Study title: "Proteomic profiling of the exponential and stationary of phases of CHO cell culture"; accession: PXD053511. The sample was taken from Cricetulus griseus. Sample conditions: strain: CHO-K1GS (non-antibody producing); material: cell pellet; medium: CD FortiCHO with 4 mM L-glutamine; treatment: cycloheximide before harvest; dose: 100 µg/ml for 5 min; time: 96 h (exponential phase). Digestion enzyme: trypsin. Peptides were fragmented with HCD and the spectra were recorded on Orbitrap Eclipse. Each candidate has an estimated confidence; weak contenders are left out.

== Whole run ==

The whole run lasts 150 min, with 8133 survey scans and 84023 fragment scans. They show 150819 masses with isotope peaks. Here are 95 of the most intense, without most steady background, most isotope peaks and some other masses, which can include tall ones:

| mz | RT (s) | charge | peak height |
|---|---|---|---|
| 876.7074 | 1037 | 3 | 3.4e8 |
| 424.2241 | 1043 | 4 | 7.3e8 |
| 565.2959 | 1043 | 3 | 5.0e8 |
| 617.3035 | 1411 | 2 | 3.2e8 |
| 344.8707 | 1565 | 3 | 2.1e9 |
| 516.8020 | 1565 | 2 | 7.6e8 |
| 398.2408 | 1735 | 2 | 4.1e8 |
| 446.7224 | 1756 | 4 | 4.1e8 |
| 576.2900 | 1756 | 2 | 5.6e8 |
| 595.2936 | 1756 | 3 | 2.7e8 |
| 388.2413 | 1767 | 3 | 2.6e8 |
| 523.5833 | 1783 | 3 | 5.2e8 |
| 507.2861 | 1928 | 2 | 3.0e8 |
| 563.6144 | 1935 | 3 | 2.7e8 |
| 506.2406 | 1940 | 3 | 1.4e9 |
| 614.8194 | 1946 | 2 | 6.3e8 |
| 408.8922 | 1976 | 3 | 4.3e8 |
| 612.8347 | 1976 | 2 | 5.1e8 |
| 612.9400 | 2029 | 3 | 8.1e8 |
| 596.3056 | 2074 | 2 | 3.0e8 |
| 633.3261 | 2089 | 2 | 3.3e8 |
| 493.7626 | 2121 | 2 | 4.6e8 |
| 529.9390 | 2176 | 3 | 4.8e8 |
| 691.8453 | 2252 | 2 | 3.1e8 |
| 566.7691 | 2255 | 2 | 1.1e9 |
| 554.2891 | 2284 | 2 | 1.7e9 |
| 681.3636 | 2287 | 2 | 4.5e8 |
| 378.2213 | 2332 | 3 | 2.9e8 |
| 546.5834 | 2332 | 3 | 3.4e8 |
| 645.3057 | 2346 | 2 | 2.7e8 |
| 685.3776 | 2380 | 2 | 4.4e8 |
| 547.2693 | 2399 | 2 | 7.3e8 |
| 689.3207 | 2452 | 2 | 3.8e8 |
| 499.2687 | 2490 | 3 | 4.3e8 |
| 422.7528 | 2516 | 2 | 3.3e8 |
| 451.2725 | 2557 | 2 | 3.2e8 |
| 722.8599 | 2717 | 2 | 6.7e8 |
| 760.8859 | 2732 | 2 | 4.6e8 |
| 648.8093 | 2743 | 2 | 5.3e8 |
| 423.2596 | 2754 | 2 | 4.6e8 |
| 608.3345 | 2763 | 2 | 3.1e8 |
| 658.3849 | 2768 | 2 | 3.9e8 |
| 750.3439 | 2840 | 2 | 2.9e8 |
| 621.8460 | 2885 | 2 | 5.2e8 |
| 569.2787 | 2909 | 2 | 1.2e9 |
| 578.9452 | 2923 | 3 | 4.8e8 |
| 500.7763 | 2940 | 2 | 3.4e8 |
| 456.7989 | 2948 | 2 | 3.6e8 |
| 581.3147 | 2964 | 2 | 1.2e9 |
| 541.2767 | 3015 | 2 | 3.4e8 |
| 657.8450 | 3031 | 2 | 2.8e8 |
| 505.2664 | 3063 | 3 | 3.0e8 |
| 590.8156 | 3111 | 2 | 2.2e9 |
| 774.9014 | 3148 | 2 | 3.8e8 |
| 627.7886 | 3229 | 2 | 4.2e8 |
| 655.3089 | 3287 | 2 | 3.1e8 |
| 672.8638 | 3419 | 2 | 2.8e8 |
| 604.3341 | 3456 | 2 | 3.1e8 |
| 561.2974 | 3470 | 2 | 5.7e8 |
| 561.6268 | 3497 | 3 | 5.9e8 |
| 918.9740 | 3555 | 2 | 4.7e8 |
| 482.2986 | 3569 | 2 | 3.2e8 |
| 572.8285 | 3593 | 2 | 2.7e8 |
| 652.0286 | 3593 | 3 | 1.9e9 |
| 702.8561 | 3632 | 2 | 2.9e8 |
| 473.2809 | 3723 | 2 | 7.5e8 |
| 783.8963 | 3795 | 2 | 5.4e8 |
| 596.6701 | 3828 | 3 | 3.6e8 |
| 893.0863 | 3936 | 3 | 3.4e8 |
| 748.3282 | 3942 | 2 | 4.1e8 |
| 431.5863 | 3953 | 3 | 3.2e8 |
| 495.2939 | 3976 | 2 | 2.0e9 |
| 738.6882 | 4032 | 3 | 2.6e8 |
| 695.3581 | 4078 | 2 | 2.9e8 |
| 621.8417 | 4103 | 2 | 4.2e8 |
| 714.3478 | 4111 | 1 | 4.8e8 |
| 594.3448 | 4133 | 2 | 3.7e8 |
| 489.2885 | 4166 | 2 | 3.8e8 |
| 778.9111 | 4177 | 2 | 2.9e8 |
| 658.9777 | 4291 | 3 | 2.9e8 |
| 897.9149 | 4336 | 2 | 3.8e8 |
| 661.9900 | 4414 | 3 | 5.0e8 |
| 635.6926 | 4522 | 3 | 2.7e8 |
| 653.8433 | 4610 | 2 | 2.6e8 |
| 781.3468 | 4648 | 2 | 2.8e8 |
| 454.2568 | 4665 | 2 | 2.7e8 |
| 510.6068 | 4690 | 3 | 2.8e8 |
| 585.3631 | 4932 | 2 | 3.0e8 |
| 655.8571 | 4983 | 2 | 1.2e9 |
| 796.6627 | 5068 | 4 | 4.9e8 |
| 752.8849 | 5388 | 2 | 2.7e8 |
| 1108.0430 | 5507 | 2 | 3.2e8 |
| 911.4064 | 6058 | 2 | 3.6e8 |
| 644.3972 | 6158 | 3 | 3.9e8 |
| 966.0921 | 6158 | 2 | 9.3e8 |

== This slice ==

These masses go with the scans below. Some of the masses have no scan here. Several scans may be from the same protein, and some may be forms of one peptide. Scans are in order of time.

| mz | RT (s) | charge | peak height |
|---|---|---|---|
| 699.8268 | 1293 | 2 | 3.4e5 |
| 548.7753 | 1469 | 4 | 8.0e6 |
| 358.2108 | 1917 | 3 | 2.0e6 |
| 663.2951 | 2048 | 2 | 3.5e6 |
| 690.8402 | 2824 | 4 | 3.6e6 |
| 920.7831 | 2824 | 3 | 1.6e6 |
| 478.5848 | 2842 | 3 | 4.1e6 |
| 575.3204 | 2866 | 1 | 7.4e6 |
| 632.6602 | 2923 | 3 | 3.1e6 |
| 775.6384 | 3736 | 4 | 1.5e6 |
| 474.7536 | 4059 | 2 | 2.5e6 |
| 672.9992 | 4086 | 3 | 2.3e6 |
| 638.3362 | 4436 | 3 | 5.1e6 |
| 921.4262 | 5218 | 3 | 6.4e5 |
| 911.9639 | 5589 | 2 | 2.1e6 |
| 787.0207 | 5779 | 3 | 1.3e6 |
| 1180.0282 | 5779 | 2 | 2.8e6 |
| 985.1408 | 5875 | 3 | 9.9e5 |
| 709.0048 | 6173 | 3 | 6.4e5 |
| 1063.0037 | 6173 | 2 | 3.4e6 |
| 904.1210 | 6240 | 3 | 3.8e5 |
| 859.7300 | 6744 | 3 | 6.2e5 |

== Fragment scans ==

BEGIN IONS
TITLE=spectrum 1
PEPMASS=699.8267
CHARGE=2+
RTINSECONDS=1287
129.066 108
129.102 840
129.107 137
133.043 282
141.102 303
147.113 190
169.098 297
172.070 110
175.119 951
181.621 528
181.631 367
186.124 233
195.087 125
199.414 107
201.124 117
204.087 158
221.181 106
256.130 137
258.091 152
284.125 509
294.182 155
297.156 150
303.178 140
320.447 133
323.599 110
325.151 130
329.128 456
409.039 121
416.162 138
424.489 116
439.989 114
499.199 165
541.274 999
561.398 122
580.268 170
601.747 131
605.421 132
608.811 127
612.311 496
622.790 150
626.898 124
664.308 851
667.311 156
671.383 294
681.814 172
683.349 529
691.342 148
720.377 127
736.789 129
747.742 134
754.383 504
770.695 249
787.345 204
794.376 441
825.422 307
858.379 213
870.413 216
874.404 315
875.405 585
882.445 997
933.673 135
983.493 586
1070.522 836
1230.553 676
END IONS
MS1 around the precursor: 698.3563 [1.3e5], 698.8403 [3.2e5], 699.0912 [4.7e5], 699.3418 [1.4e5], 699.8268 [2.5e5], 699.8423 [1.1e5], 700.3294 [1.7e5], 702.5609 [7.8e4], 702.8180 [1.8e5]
What each peak is: 129.066: int(GA), 133.043: imm(C(cam)), 141.102: a2, 169.098: b2, 175.119: y1, 258.091: int(PC(cam)), 297.156: int(AAPG), 329.128: b3, 416.162: b4, 499.199: b5-H2O, 541.274: y5, 612.311: y6, 664.308: y14++, 683.349: y7, 754.383: y8, 787.345: b9, 825.422: y9, 858.379: b10, 882.445: y10, 983.493: y11, 1070.522: y12, 1230.553: y13
Proposed peptide: APC(cam)STGAAAAPGPDR
Match confidence: 99%

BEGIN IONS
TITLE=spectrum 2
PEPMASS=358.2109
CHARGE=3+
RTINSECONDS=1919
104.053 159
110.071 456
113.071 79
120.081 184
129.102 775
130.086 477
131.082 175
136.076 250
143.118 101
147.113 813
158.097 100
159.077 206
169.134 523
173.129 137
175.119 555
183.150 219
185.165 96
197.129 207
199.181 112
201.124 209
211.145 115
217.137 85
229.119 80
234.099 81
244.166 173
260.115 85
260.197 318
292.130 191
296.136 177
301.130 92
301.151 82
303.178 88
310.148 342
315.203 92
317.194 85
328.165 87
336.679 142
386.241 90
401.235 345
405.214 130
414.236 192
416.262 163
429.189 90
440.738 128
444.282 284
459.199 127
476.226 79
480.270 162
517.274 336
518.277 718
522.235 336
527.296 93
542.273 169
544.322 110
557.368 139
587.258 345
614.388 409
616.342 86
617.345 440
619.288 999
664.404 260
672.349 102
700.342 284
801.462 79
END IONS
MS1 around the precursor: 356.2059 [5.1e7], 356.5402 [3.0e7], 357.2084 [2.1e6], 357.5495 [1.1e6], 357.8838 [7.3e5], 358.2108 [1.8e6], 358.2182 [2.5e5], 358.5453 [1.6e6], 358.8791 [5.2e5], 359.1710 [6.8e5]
What each peak is: 110.071: imm(H), 129.102: y1-H2O, 130.086: y1-NH3, 136.076: imm(Y), 143.118: a2, 147.113: y1, 244.166: a3, 260.197: y2, 296.136: int(GTH), 401.235: y6++, 405.214: int(YQI), 429.189: int(HYQ), 459.199: int(GTHY), 480.270: y8++, 542.273: int(HYQI), 664.404: y5, 672.349: a6, 700.342: b6, 801.462: y6
Proposed peptide: LGTHYQIIK
Match confidence: 99%
Another precursor seems to contribute: KGDIIQLQR (3+), giving 175.119: y1, 301.151: b3, 303.178: y2, 414.236: b4, 416.262: y3, 544.322: y4

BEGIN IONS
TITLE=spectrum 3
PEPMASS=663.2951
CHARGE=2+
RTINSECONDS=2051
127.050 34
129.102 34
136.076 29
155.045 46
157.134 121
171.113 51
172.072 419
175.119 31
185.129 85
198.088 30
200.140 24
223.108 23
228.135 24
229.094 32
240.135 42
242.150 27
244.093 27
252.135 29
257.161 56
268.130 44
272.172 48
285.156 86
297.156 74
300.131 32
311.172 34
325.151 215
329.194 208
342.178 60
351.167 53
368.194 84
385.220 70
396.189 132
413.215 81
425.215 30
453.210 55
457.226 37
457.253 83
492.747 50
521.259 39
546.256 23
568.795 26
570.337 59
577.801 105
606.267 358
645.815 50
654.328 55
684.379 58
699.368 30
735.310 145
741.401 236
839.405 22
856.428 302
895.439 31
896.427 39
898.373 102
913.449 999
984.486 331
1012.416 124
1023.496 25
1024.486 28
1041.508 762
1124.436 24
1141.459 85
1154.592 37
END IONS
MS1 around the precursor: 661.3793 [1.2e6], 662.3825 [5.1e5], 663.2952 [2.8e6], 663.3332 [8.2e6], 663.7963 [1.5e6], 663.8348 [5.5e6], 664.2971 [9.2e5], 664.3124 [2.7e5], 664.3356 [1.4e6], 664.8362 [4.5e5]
What each peak is: 136.076: imm(Y), 157.134: a2, 175.119: y1, 185.129: b2, 606.267: y5, 735.310: y6, 898.373: y7, 1012.416: y8, 1124.436: y9-NH3, 1141.459: y9
Proposed peptide: ALENYEPC(cam)SSR
Match confidence: 99%

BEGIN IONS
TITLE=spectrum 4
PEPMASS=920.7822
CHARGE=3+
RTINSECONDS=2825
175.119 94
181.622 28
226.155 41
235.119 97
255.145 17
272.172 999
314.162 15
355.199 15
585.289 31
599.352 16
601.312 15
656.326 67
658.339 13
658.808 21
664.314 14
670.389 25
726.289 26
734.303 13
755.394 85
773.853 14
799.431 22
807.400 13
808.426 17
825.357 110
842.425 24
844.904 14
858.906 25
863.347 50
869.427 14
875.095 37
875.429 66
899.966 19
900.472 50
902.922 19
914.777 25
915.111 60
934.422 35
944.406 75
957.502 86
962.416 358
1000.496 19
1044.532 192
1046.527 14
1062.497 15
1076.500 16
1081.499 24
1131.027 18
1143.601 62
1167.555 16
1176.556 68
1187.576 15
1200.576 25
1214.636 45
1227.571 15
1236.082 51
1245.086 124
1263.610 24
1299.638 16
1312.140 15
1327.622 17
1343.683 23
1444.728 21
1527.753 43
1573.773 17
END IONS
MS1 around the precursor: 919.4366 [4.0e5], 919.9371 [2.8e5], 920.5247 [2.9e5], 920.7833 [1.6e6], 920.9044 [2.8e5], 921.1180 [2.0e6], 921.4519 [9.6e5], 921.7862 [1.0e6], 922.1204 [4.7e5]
What each peak is: 175.119: y1, 226.155: int(PK), 235.119: b2, 255.145: y2-NH3, 272.172: y2, 314.162: b3-H2O, 355.199: int(PKE), 585.289: int(PKETE), 599.352: y5, 656.326: int(PKETEA), 658.808: b11++, 670.389: y6, 726.289: int(PPC(cam)QNE), 734.303: b6, 773.853: b13++, 799.431: y7, 842.425: y16-H2O++, 858.906: b15++, 863.347: b7, 875.095: y24+++, 875.429: y24+++ M+1, 899.966: y17++, 900.472: y8, 914.777: prec-H2O+++, 915.111: prec-NH3+++, 934.422: a8, 944.406: b8-H2O, 957.502: y9, 962.416: b8, 1044.532: y10, 1081.499: b20++, 1131.027: b21++, 1143.601: y11, 1214.636: y12, 1236.082: b23-H2O++, 1245.086: b23++, 1263.610: y23++, 1312.140: y24++, 1343.683: y13, 1444.728: y14, 1573.773: y15
Proposed peptide: HPPC(cam)QNEVPKETEAVSGTEAVIDPR
Match confidence: 99%

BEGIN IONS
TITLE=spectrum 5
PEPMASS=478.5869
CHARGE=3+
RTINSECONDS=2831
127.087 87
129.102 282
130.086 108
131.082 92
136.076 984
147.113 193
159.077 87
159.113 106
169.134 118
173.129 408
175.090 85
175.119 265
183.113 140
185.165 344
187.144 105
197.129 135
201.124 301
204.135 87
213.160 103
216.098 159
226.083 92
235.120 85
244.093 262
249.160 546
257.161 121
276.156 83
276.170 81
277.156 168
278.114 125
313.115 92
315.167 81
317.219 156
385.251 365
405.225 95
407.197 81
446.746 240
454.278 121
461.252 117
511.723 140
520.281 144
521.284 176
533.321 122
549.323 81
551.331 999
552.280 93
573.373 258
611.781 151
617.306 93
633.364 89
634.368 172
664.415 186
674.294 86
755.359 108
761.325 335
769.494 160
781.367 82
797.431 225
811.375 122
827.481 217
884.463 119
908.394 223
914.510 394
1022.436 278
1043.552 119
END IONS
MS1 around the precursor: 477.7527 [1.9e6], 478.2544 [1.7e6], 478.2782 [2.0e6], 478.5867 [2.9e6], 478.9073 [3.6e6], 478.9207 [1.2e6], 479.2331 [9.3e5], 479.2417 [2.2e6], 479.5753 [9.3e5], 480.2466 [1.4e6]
What each peak is: 129.102: y1-H2O, 130.086: y1-NH3, 136.076: imm(Y), 147.113: y1, 159.113: y3++, 249.160: a2, 276.170: y5++, 277.156: b2, 317.219: y3, 405.225: int(IPHG), 454.278: y4, 551.331: y5, 664.415: y6, 827.481: y7, 914.510: y8, 1043.552: y9
Proposed peptide: IYNESYIPHGLK
Match confidence: 99%
Another precursor seems to contribute: VLSLNFSEC(cam)HTK (3+), giving 213.160: b2, 674.294: y5, 761.325: y6, 908.394: y7, 1022.436: y8

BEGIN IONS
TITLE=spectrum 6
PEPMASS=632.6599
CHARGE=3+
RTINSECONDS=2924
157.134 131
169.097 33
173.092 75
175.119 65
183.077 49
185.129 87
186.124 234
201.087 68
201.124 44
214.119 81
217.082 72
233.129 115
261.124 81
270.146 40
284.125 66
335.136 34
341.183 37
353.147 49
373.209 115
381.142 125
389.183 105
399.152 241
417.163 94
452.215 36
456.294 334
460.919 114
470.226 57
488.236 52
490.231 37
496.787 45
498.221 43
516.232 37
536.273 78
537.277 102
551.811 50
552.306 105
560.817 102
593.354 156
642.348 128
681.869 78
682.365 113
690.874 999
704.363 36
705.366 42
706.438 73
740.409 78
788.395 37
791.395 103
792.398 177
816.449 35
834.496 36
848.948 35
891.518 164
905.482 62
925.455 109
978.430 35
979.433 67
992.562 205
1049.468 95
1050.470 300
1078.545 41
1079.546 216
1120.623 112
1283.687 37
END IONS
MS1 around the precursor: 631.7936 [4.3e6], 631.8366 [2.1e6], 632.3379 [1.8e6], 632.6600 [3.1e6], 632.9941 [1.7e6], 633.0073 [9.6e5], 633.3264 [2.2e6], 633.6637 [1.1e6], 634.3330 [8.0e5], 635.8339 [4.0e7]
What each peak is: 169.097: int(PA), 173.092: a2, 175.119: y1, 183.077: b2-H2O, 201.087: b2, 217.082: int(TD), 233.129: int(PY-CO), 261.124: int(PY), 284.125: b3-H2O, 389.183: int(PYQ), 399.152: b4-H2O, 417.163: b4, 456.294: y4, 488.236: a5, 490.231: int(PYQT), 496.787: y9++, 498.221: b5-H2O, 516.232: b5, 551.811: y10-H2O++, 552.306: y10-NH3++, 560.817: y10++, 593.354: y5, 642.348: y11++, 681.869: y12-H2O++, 682.365: y12-NH3++, 690.874: y12++, 706.438: y6, 740.409: y13++, 834.496: y7, 891.518: y8, 992.562: y9, 1120.623: y10, 1283.687: y11
Proposed peptide: EATDVPYQTGQLHPAIR
Match confidence: 99%
Another precursor seems to contribute: ALSSLSAPYPEK (2+), giving 185.129: b2, 373.209: y3, 536.273: y4, 704.363: y6, 791.395: y7, 1078.545: y10

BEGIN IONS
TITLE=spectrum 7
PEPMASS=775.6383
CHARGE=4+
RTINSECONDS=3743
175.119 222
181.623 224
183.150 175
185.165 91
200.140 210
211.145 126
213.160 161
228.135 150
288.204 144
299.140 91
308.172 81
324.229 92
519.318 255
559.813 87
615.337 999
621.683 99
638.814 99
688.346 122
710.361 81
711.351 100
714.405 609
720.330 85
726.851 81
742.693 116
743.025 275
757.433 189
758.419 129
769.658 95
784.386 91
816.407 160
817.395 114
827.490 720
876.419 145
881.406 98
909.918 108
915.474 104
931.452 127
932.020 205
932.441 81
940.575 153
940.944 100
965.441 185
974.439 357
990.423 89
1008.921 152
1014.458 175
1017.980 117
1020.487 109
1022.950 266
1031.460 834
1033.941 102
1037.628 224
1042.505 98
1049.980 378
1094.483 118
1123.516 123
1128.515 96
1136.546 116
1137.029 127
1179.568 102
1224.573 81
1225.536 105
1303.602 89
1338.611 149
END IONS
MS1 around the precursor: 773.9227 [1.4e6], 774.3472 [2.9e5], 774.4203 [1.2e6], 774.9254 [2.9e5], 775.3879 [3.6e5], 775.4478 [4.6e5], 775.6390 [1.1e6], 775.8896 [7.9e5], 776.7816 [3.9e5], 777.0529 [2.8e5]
What each peak is: 183.150: int(PL-CO), 185.165: int(LV-CO), 200.140: int(QV-CO), 211.145: int(PL), 213.160: int(LV), 228.135: int(QV), 308.172: y5++, 324.229: int(PLL), 519.318: y9++, 615.337: y5, 688.346: b6, 714.405: y6, 720.330: b19+++, 816.407: b7, 827.490: y7, 881.406: b15++, 909.918: b16++, 915.474: b8, 940.575: y8, 965.441: b17-H2O++, 974.439: b17++, 1022.950: b18-NH3++, 1031.460: b18++, 1037.628: y9
Proposed peptide: KC(cam)LQSAQVDDTKEEEGENPLLVPLEEK with an M+1 precursor
Match confidence: 90%

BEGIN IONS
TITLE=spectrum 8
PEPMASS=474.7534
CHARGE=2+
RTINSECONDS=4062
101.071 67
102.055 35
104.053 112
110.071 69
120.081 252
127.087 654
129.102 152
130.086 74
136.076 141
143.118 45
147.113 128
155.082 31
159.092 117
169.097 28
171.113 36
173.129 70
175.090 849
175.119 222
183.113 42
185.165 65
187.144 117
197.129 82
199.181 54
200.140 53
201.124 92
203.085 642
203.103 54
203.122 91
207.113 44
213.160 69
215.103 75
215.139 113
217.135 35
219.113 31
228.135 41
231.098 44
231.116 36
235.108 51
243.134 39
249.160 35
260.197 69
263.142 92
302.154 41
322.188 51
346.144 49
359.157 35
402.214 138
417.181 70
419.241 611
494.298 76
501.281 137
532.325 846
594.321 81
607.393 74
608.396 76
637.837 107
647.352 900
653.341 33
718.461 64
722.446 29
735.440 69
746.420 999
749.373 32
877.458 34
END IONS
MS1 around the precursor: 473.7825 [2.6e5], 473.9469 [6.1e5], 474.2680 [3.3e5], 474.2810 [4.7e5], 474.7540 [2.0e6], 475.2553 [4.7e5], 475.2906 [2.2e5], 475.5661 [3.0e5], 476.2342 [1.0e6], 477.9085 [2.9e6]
What each peak is: 104.053: imm(M), 120.081: imm(F), 175.090: a2, 175.119: y1, 203.085: b2, 203.122: int(MV-CO), 215.103: int(VD), 231.116: int(MV), 302.154: b3, 322.188: y2, 346.144: int(MVD), 402.214: y3-NH3, 417.181: b4, 419.241: y3, 532.325: y4, 647.352: y5, 746.420: y6, 877.458: y7
Proposed peptide: AMVDIPFR
Match confidence: 99%

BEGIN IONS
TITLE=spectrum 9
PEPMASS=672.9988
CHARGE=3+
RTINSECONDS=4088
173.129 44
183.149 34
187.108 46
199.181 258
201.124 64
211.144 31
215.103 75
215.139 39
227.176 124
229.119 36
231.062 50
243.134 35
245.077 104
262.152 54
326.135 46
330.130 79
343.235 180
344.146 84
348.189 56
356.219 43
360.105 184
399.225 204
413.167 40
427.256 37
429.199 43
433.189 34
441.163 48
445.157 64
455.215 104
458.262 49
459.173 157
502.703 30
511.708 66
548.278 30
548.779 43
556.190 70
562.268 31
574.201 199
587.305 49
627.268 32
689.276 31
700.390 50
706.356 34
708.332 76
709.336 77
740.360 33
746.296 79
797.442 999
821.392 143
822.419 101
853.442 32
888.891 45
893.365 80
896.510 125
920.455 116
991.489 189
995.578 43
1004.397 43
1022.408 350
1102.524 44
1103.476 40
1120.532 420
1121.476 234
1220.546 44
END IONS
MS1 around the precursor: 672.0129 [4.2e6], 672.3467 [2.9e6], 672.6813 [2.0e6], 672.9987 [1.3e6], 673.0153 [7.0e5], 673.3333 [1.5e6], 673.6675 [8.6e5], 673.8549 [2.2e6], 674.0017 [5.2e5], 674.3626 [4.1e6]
What each peak is: 183.149: int(PI-CO), 201.124: int(EV-CO), 211.144: int(PI), 215.139: int(IE-CO), 229.119: int(EV), 231.062: int(DD), 243.134: int(IE), 245.077: int(ED), 343.235: y3, 399.225: y7++, 455.215: int(PIED), 458.262: y4, 502.703: b10-H2O++, 511.708: b10++, 587.305: y5, 689.276: b7, 700.390: y6, 746.296: b8, 797.442: y7, 893.365: b9, 896.510: y8, 995.578: y9, 1004.397: b10-H2O, 1022.408: b10, 1103.476: b11-H2O, 1121.476: b11, 1220.546: b12
Proposed peptide: GSKADDDGFEVVPIEDPVK
Match confidence: 99%
Another precursor seems to contribute: LIEAVDNMLSNK (2+), giving 227.176: b2, 348.189: y3, 356.219: b3, 427.256: b4, 706.356: y6, 920.455: y8, 991.489: y9, 1120.532: y10

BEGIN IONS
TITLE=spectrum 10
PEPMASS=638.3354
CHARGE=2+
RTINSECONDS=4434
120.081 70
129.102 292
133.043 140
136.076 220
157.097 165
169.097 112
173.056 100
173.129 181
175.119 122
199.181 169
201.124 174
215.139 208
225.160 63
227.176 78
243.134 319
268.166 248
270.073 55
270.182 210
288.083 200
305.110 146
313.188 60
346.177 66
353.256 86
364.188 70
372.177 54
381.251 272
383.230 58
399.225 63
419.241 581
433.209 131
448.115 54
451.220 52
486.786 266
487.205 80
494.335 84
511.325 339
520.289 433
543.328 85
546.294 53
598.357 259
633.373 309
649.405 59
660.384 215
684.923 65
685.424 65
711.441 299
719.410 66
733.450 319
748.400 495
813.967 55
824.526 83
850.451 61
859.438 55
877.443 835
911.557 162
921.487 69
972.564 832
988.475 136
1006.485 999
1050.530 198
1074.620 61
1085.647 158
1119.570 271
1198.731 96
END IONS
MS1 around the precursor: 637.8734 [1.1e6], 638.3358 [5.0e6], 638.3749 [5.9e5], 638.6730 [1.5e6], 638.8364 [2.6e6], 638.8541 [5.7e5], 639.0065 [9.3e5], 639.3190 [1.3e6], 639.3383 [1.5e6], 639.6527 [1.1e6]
What each peak is: 120.081: imm(F), 129.102: a2, 157.097: b2, 175.119: y1, 215.139: int(LT), 243.134: int(IE), 270.182: b3, 346.177: int(TPF), 372.177: int(IEE), 399.225: b4, 419.241: y3, 487.205: int(IEED), 520.289: y4, 633.373: y5, 748.400: y6, 859.438: y7-H2O, 877.443: y7, 988.475: y8-H2O, 1006.485: y8, 1119.570: y9
Proposed peptide: GVIEEDLTPFR
Match confidence: 99%
Another precursor seems to contribute: DGDC(cam)PAVIIPSKPLFQR (3+), giving 173.056: b2, 288.083: b3, 448.115: b4, 660.384: y5, 972.564: y8, 1085.647: y9, 1198.731: y10

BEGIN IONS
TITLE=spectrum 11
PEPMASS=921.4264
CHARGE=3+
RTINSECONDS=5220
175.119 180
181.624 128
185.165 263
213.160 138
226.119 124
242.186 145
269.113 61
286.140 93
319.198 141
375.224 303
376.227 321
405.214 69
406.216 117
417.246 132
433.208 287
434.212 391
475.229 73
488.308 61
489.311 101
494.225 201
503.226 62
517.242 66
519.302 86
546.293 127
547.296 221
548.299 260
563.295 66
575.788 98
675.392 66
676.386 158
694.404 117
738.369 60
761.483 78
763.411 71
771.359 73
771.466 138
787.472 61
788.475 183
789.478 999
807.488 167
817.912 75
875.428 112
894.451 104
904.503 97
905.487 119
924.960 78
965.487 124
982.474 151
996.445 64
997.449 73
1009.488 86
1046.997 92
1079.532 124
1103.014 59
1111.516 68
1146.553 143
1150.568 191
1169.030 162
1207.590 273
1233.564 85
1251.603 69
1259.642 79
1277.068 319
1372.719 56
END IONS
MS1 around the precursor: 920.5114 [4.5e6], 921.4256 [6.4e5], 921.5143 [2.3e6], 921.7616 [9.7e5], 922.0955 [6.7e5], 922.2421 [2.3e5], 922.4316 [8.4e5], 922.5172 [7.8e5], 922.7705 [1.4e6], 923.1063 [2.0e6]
What each peak is: 319.198: y3, 434.212: b8++, 738.369: b7, 996.445: b9, 997.449: b9 M+1
Proposed peptide: GQGYGFKEEYEALPEGQTASWDTAK
Match confidence: 60%

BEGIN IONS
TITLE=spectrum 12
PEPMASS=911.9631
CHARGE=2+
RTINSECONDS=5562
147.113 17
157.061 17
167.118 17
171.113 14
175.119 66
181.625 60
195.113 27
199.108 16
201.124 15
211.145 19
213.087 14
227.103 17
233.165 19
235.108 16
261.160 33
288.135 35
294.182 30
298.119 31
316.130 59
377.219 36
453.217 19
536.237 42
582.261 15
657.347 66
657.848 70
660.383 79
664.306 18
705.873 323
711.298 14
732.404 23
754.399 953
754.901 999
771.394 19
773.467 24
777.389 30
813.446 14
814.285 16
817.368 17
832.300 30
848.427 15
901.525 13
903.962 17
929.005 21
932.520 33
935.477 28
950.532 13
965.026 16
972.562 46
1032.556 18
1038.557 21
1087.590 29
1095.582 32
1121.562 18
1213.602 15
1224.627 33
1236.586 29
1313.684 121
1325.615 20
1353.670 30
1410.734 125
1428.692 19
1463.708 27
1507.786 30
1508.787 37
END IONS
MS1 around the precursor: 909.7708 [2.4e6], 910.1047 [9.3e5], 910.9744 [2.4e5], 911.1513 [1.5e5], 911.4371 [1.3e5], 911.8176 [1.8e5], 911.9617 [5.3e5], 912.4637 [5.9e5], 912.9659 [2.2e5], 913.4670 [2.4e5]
What each peak is: 167.118: int(PP-CO), 175.119: y1, 195.113: int(PP), 199.108: int(PE-CO), 211.145: int(LP), 227.103: int(PE), 288.135: a2, 298.119: b2-H2O, 316.130: b2, 536.237: int(PPPED), 657.347: y12++, 657.848: y12++ M+1, 660.383: y6, 705.873: y13++, 754.399: y14++, 754.901: y14++ M+1, 773.467: y7, 901.525: y8, 972.562: y9, 1087.590: y10, 1313.684: y12, 1410.734: y13, 1507.786: y14, 1508.787: y14 M+1
Proposed peptide: EWPPPEDAQLPFGALR
Match confidence: 99%

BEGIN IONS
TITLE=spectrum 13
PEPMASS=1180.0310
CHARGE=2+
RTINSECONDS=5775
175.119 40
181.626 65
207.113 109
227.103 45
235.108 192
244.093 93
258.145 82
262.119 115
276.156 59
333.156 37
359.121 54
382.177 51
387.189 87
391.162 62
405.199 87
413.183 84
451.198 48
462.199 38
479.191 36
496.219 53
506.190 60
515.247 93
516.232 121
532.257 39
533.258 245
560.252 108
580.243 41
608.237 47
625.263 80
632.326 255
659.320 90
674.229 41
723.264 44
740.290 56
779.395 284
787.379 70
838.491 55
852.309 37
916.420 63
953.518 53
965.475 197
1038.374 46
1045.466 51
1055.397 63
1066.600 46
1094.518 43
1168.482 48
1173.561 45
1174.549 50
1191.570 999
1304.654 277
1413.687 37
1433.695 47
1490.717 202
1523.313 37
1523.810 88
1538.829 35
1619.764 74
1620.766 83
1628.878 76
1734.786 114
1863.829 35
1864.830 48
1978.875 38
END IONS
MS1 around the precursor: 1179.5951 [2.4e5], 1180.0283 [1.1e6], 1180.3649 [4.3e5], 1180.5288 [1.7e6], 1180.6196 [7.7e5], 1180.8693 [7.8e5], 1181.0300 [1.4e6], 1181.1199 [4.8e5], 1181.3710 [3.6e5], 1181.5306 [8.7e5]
What each peak is: 207.113: a2, 227.103: int(PE), 235.108: b2, 244.093: int(NE), 258.145: y2-H2O, 262.119: int(FN), 276.156: y2, 333.156: int(AFN), 359.121: int(NED), 382.177: b3, 387.189: y3-H2O, 391.162: int(FNE), 405.199: y3, 413.183: int(PEW), 462.199: int(AFNE), 479.191: b4-NH3, 496.219: b4, 506.190: int(FNED), 515.247: y4-H2O, 516.232: y4-NH3, 533.258: y4, 560.252: int(PEWF), 608.237: b5-NH3, 625.263: b5, 632.326: y5, 659.320: int(PEWFV), 723.264: b6-NH3, 740.290: b6, 779.395: y6, 787.379: int(PEWFVQ), 852.309: b7-NH3, 965.475: y7, 1038.374: b9-NH3, 1055.397: b9, 1094.518: y8, 1168.482: b10, 1173.561: y9-H2O, 1174.549: y9-NH3, 1191.570: y9, 1304.654: y10, 1433.695: y11, 1490.717: y12, 1619.764: y13, 1620.766: y13 M+1, 1734.786: y14, 1863.829: y15, 1864.830: y15 M+1
Proposed peptide: YAFNEDEGELPEWFVQEEK
Match confidence: 99%

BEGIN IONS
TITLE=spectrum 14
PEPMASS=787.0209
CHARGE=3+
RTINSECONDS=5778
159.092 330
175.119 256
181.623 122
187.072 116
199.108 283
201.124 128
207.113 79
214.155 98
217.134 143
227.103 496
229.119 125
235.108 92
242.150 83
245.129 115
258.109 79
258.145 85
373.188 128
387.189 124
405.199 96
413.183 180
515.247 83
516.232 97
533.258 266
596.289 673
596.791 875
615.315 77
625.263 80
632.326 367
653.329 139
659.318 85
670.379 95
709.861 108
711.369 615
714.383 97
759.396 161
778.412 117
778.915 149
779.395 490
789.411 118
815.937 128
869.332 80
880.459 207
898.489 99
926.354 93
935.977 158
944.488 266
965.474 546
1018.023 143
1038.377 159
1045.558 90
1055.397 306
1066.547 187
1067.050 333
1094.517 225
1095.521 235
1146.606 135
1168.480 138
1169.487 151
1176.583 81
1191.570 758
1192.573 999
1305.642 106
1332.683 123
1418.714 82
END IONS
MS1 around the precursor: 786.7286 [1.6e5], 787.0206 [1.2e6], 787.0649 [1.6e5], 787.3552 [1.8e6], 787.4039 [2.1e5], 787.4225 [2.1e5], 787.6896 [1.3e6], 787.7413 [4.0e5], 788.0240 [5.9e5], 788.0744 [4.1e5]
Same neutral mass as scan 13, at another charge and at about the same time. The peaks in common include that scan's b10, y3, y4, y5, y6, y7, y8 and y9.
What each peak is: 159.092: imm(W), 207.113: a2, 235.108: b2, 258.145: y2-H2O, 387.189: y3-H2O, 405.199: y3, 413.183: int(PEW), 515.247: y4-H2O, 516.232: y4-NH3, 533.258: y4, 596.289: y9++, 596.791: y9++ M+1, 625.263: b5, 632.326: y5, 659.318: int(PEWFV), 779.395: y6, 869.332: b7, 926.354: b8, 965.474: y7, 1038.377: b9-NH3, 1055.397: b9, 1094.517: y8, 1095.521: y8 M+1, 1168.480: b10, 1169.487: b10 M+1, 1191.570: y9, 1192.573: y9 M+1
Proposed peptide: YAFNEDEGELPEWFVQEEK
Match confidence: 99%

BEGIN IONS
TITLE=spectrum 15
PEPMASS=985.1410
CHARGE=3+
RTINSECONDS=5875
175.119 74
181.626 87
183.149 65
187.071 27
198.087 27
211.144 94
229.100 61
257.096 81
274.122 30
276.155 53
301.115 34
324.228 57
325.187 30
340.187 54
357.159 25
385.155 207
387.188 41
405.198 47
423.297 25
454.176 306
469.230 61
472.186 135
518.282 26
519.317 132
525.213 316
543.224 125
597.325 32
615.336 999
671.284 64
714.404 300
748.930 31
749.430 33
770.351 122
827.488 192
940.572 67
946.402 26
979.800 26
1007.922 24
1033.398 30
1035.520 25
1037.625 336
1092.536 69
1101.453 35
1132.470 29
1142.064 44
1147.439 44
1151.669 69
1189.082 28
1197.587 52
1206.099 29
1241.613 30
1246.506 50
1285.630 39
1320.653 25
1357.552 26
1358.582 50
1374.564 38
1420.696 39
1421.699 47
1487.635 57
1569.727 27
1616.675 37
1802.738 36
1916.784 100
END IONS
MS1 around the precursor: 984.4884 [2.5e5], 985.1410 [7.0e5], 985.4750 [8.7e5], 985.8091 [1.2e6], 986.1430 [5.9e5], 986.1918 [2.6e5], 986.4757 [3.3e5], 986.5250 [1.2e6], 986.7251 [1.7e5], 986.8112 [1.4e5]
What each peak is: 183.149: int(PL-CO), 187.071: int(EG), 211.144: int(PL), 229.100: a2, 257.096: b2, 276.155: y2, 301.115: int(GEN), 324.228: int(PLL), 325.187: int(NPL), 340.187: int(PLE), 357.159: a3, 385.155: b3, 387.188: y3-H2O, 405.198: y3, 423.297: int(PLLV), 454.176: b4-H2O, 469.230: int(PLEE), 472.186: b4, 518.282: y4, 519.317: y9++, 525.213: b5-H2O, 543.224: b5, 597.325: y5-H2O, 615.336: y5, 671.284: b6, 714.404: y6, 770.351: b7, 827.488: y7, 940.572: y8, 1037.625: y9, 1092.536: y19++, 1101.453: b10, 1142.064: y20++, 1151.669: y10, 1197.587: y21-NH3++, 1206.099: y21++, 1241.613: y22++, 1358.582: b12, 1487.635: b13, 1616.675: b14, 1802.738: b16, 1916.784: b17
Proposed peptide: C(pyrocam)LQSAQVDDTKEEEGENPLLVPLEEK
Match confidence: 75%

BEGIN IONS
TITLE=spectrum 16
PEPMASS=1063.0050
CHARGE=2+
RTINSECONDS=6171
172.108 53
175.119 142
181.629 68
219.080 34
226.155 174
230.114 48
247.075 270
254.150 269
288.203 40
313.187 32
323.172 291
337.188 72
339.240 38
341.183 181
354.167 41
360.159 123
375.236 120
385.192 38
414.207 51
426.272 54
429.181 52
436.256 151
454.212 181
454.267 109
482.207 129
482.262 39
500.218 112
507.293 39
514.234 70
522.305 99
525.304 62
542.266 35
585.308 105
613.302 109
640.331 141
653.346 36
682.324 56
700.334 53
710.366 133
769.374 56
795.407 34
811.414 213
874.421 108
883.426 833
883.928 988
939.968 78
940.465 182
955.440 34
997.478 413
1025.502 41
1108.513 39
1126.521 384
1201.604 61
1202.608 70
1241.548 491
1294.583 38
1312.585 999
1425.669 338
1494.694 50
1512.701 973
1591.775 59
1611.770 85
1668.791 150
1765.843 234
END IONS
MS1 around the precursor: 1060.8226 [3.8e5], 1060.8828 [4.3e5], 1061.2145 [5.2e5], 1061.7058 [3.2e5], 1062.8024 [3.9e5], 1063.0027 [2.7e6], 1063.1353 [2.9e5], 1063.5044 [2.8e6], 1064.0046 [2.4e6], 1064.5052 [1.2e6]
What each peak is: 175.119: y1, 219.080: a2, 247.075: b2, 254.150: int(PGV), 288.203: y2, 341.183: int(PGVS), 360.159: b3, 375.236: y3, 454.267: int(PGVSI), 514.234: b5, 522.305: y4, 525.304: int(PGVSIA), 585.308: a6, 613.302: b6, 653.346: y5, 682.324: b7-H2O, 700.334: b7, 710.366: y6, 795.407: b8-H2O, 811.414: y7, 874.421: y17-H2O++, 883.426: y17++, 883.928: y17++ M+1, 939.968: y18++, 940.465: y8, 997.478: y9, 1108.513: y10-H2O, 1126.521: y10, 1241.548: y11, 1294.583: y12-H2O, 1312.585: y12, 1425.669: y13, 1494.694: y14-H2O, 1512.701: y14, 1611.770: y15, 1668.791: y16, 1765.843: y17
Proposed peptide: MDLPGVSIADEGETGMFSLR
Match confidence: 99%

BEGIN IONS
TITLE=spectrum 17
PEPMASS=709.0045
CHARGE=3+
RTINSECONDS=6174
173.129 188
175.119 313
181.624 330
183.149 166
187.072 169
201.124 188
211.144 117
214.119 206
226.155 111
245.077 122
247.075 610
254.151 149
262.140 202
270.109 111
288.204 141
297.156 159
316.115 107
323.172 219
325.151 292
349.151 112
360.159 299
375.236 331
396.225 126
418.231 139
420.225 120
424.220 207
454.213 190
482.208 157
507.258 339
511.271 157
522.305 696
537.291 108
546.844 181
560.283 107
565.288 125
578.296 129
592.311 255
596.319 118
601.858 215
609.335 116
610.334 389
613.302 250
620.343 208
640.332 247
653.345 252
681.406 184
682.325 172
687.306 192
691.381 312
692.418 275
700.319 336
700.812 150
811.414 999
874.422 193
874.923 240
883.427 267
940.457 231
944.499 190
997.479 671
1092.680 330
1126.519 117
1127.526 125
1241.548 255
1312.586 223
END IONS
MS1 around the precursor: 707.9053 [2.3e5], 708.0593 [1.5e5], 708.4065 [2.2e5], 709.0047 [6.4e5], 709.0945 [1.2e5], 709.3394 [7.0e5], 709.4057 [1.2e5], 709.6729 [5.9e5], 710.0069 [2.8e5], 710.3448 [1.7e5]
The same neutral mass as scan 16, at another charge and at about the same time. The peaks in common include scan 16's y5, y7, y8, y9, y10, y11, y12 and y17++.
What each peak is: 173.129: int(SI-CO), 175.119: y1, 183.149: int(LP-CO), 187.072: int(AD), 201.124: int(SI), 211.144: int(LP), 245.077: int(DE), 247.075: b2, 254.151: int(PGV), 288.204: y2, 316.115: int(ADE), 360.159: b3, 375.236: y3, 522.305: y4, 613.302: b6, 653.345: y5, 682.325: b7-H2O, 811.414: y7, 874.422: y17-H2O++, 874.923: y17-H2O++ M+1, 883.427: y17++, 940.457: y8, 997.479: y9, 1126.519: y10, 1127.526: y10 M+1, 1241.548: y11, 1312.586: y12
Proposed peptide: MDLPGVSIADEGETGMFSLR
Match confidence: 99%

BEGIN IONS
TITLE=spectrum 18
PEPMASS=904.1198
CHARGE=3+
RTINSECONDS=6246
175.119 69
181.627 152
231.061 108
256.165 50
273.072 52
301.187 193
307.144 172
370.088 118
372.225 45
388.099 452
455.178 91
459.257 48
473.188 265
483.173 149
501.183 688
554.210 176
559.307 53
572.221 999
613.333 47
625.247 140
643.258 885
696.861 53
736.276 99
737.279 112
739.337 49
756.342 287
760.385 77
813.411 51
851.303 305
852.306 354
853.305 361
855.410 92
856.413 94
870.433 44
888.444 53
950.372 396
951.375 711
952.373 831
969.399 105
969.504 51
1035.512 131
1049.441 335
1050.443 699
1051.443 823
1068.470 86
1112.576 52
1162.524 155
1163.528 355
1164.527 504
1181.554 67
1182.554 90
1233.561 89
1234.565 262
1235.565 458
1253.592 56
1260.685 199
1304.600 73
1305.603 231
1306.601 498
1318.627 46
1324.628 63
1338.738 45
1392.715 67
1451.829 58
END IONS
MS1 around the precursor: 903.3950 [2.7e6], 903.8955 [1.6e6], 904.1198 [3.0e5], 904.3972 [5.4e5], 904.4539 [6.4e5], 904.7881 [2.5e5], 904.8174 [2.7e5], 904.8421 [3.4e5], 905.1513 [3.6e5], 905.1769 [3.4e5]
What each peak is: 301.187: y3, 372.225: y4, 459.257: y5, 696.861: y13++, 760.385: y8, 813.411: b9, 870.433: b10, 888.444: y9, 969.504: b11, 1035.512: y10, 1318.627: b14, 1392.715: y13
Proposed peptide: VAAENSAGIGVFSDPFLFQTAESAPGK
Match confidence: 90%
Another precursor seems to contribute: SLVHAGVPTSYLLIPAASYVLPEVSK (3+), giving 559.307: y5, 1112.576: b11, 1260.685: y12, 1338.738: b13, 1451.829: b14

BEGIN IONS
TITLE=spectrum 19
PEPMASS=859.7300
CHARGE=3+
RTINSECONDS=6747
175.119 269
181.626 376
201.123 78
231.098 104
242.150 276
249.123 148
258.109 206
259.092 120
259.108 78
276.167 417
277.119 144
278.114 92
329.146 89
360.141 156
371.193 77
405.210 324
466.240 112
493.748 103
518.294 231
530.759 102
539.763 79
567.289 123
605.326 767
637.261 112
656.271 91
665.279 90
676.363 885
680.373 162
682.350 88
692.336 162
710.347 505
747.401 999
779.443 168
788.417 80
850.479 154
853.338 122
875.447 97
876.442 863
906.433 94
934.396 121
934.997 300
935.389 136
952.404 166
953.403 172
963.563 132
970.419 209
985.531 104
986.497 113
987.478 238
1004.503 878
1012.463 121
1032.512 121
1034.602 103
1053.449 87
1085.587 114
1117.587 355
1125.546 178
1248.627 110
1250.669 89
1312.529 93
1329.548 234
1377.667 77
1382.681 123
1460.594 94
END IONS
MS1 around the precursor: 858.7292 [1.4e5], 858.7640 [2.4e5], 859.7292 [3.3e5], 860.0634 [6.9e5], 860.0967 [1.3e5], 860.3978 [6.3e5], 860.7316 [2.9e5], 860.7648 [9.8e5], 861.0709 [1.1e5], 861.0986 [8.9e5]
What each peak is: 175.119: y1, 201.123: int(TV), 231.098: int(TE), 242.150: int(LQ), 249.123: a2, 258.109: int(QE), 259.092: int(EE), 259.108: b2-H2O, 276.167: y2, 277.119: b2, 278.114: int(YN), 329.146: int(QEA), 360.141: int(TEE), 371.193: int(LQE), 405.210: y3, 493.748: y9-H2O++, 518.294: y4, 605.326: y5, 637.261: b5-H2O, 676.363: y6, 747.401: y7, 853.338: b7-H2O, 876.442: y8, 952.404: b8-H2O, 953.403: b8-H2O M+1, 970.419: b8, 986.497: y9-H2O, 987.478: y9-NH3, 1004.503: y9, 1053.449: b9-H2O, 1117.587: y10, 1248.627: y11, 1312.529: b11-NH3, 1329.548: b11, 1377.667: y12, 1460.594: b12
Proposed peptide: EFYNTDTVTEEMLQEAASLETR
Match confidence: 99%

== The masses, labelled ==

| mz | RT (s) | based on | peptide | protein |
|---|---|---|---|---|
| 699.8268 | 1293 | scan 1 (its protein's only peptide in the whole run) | APC(cam)STGAAAAPGPDR | Bhlhe41 (rests on one peptide) |
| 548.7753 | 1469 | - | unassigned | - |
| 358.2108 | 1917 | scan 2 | LGTHYQIIK | Poglut1 |
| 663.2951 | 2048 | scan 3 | ALENYEPC(cam)SSR | Poglut1 |
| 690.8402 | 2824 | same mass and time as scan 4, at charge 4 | HPPC(cam)QNEVPKETEAVSGTEAVIDPR | Ftsj3 |
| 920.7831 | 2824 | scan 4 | HPPC(cam)QNEVPKETEAVSGTEAVIDPR | Ftsj3 |
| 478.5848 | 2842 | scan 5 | IYNESYIPHGLK | Exonuclease 3'-5' domain-containing protein 2 (A0A8C2MUH5) |
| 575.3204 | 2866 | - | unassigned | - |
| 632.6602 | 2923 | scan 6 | EATDVPYQTGQLHPAIR | Ptprm |
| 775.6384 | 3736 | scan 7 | KC(cam)LQSAQVDDTKEEEGENPLLVPLEEK with an M+1 precursor | Ftsj3 |
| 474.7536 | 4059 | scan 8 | AMVDIPFR | Exonuclease 3'-5' domain-containing protein 2 (A0A8C2MUH5) |
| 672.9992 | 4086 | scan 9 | GSKADDDGFEVVPIEDPVK | Ftsj3 |
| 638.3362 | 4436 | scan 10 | GVIEEDLTPFR | Poglut1 |
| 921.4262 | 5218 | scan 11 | GQGYGFKEEYEALPEGQTASWDTAK (uncertain) | a variant or close relative of Ptprm, if the peptide is right |
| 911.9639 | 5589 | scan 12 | EWPPPEDAQLPFGALR | Exonuclease 3'-5' domain-containing protein 2 (A0A8C2MUH5) |
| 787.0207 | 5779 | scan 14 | YAFNEDEGELPEWFVQEEK | Ftsj3 |
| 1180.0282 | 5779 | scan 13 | YAFNEDEGELPEWFVQEEK | Ftsj3 |
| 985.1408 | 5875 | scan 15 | C(pyrocam)LQSAQVDDTKEEEGENPLLVPLEEK (uncertain) | Ftsj3, if the peptide is right |
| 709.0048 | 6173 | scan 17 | MDLPGVSIADEGETGMFSLR | Ftsj3 |
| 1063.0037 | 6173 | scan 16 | MDLPGVSIADEGETGMFSLR | Ftsj3 |
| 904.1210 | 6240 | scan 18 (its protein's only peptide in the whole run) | VAAENSAGIGVFSDPFLFQTAESAPGK | Ptprq (rests on one peptide) |
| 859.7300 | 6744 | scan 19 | EFYNTDTVTEEMLQEAASLETR | Exonuclease 3'-5' domain-containing protein 2 (A0A8C2MUH5) |

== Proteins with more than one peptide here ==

- Scans 2, 3 and 10: 3 peptides of Protein O-glucosyltransferase 1 (Poglut1, A0A8C2M524). These scans cover residues 42-52, 59-69 and 85-93 of its 392 residues.
- Scans 4, 7, 9, 13, 14, 16 and 17: 5 peptides of pre-rRNA processing protein FTSJ3 (Ftsj3, G3HCU9). These scans cover residues 399-418, 484-510, 567-591, 624-642 and 675-693 of its 830 residues. Scan 15 may belong here too.
- Scans 5, 8, 12 and 19: 4 peptides of Exonuclease 3'-5' domain-containing protein 2 (A0A8C2MUH5). These scans cover residues 81-96, 318-325 and 561-594 of its 653 residues.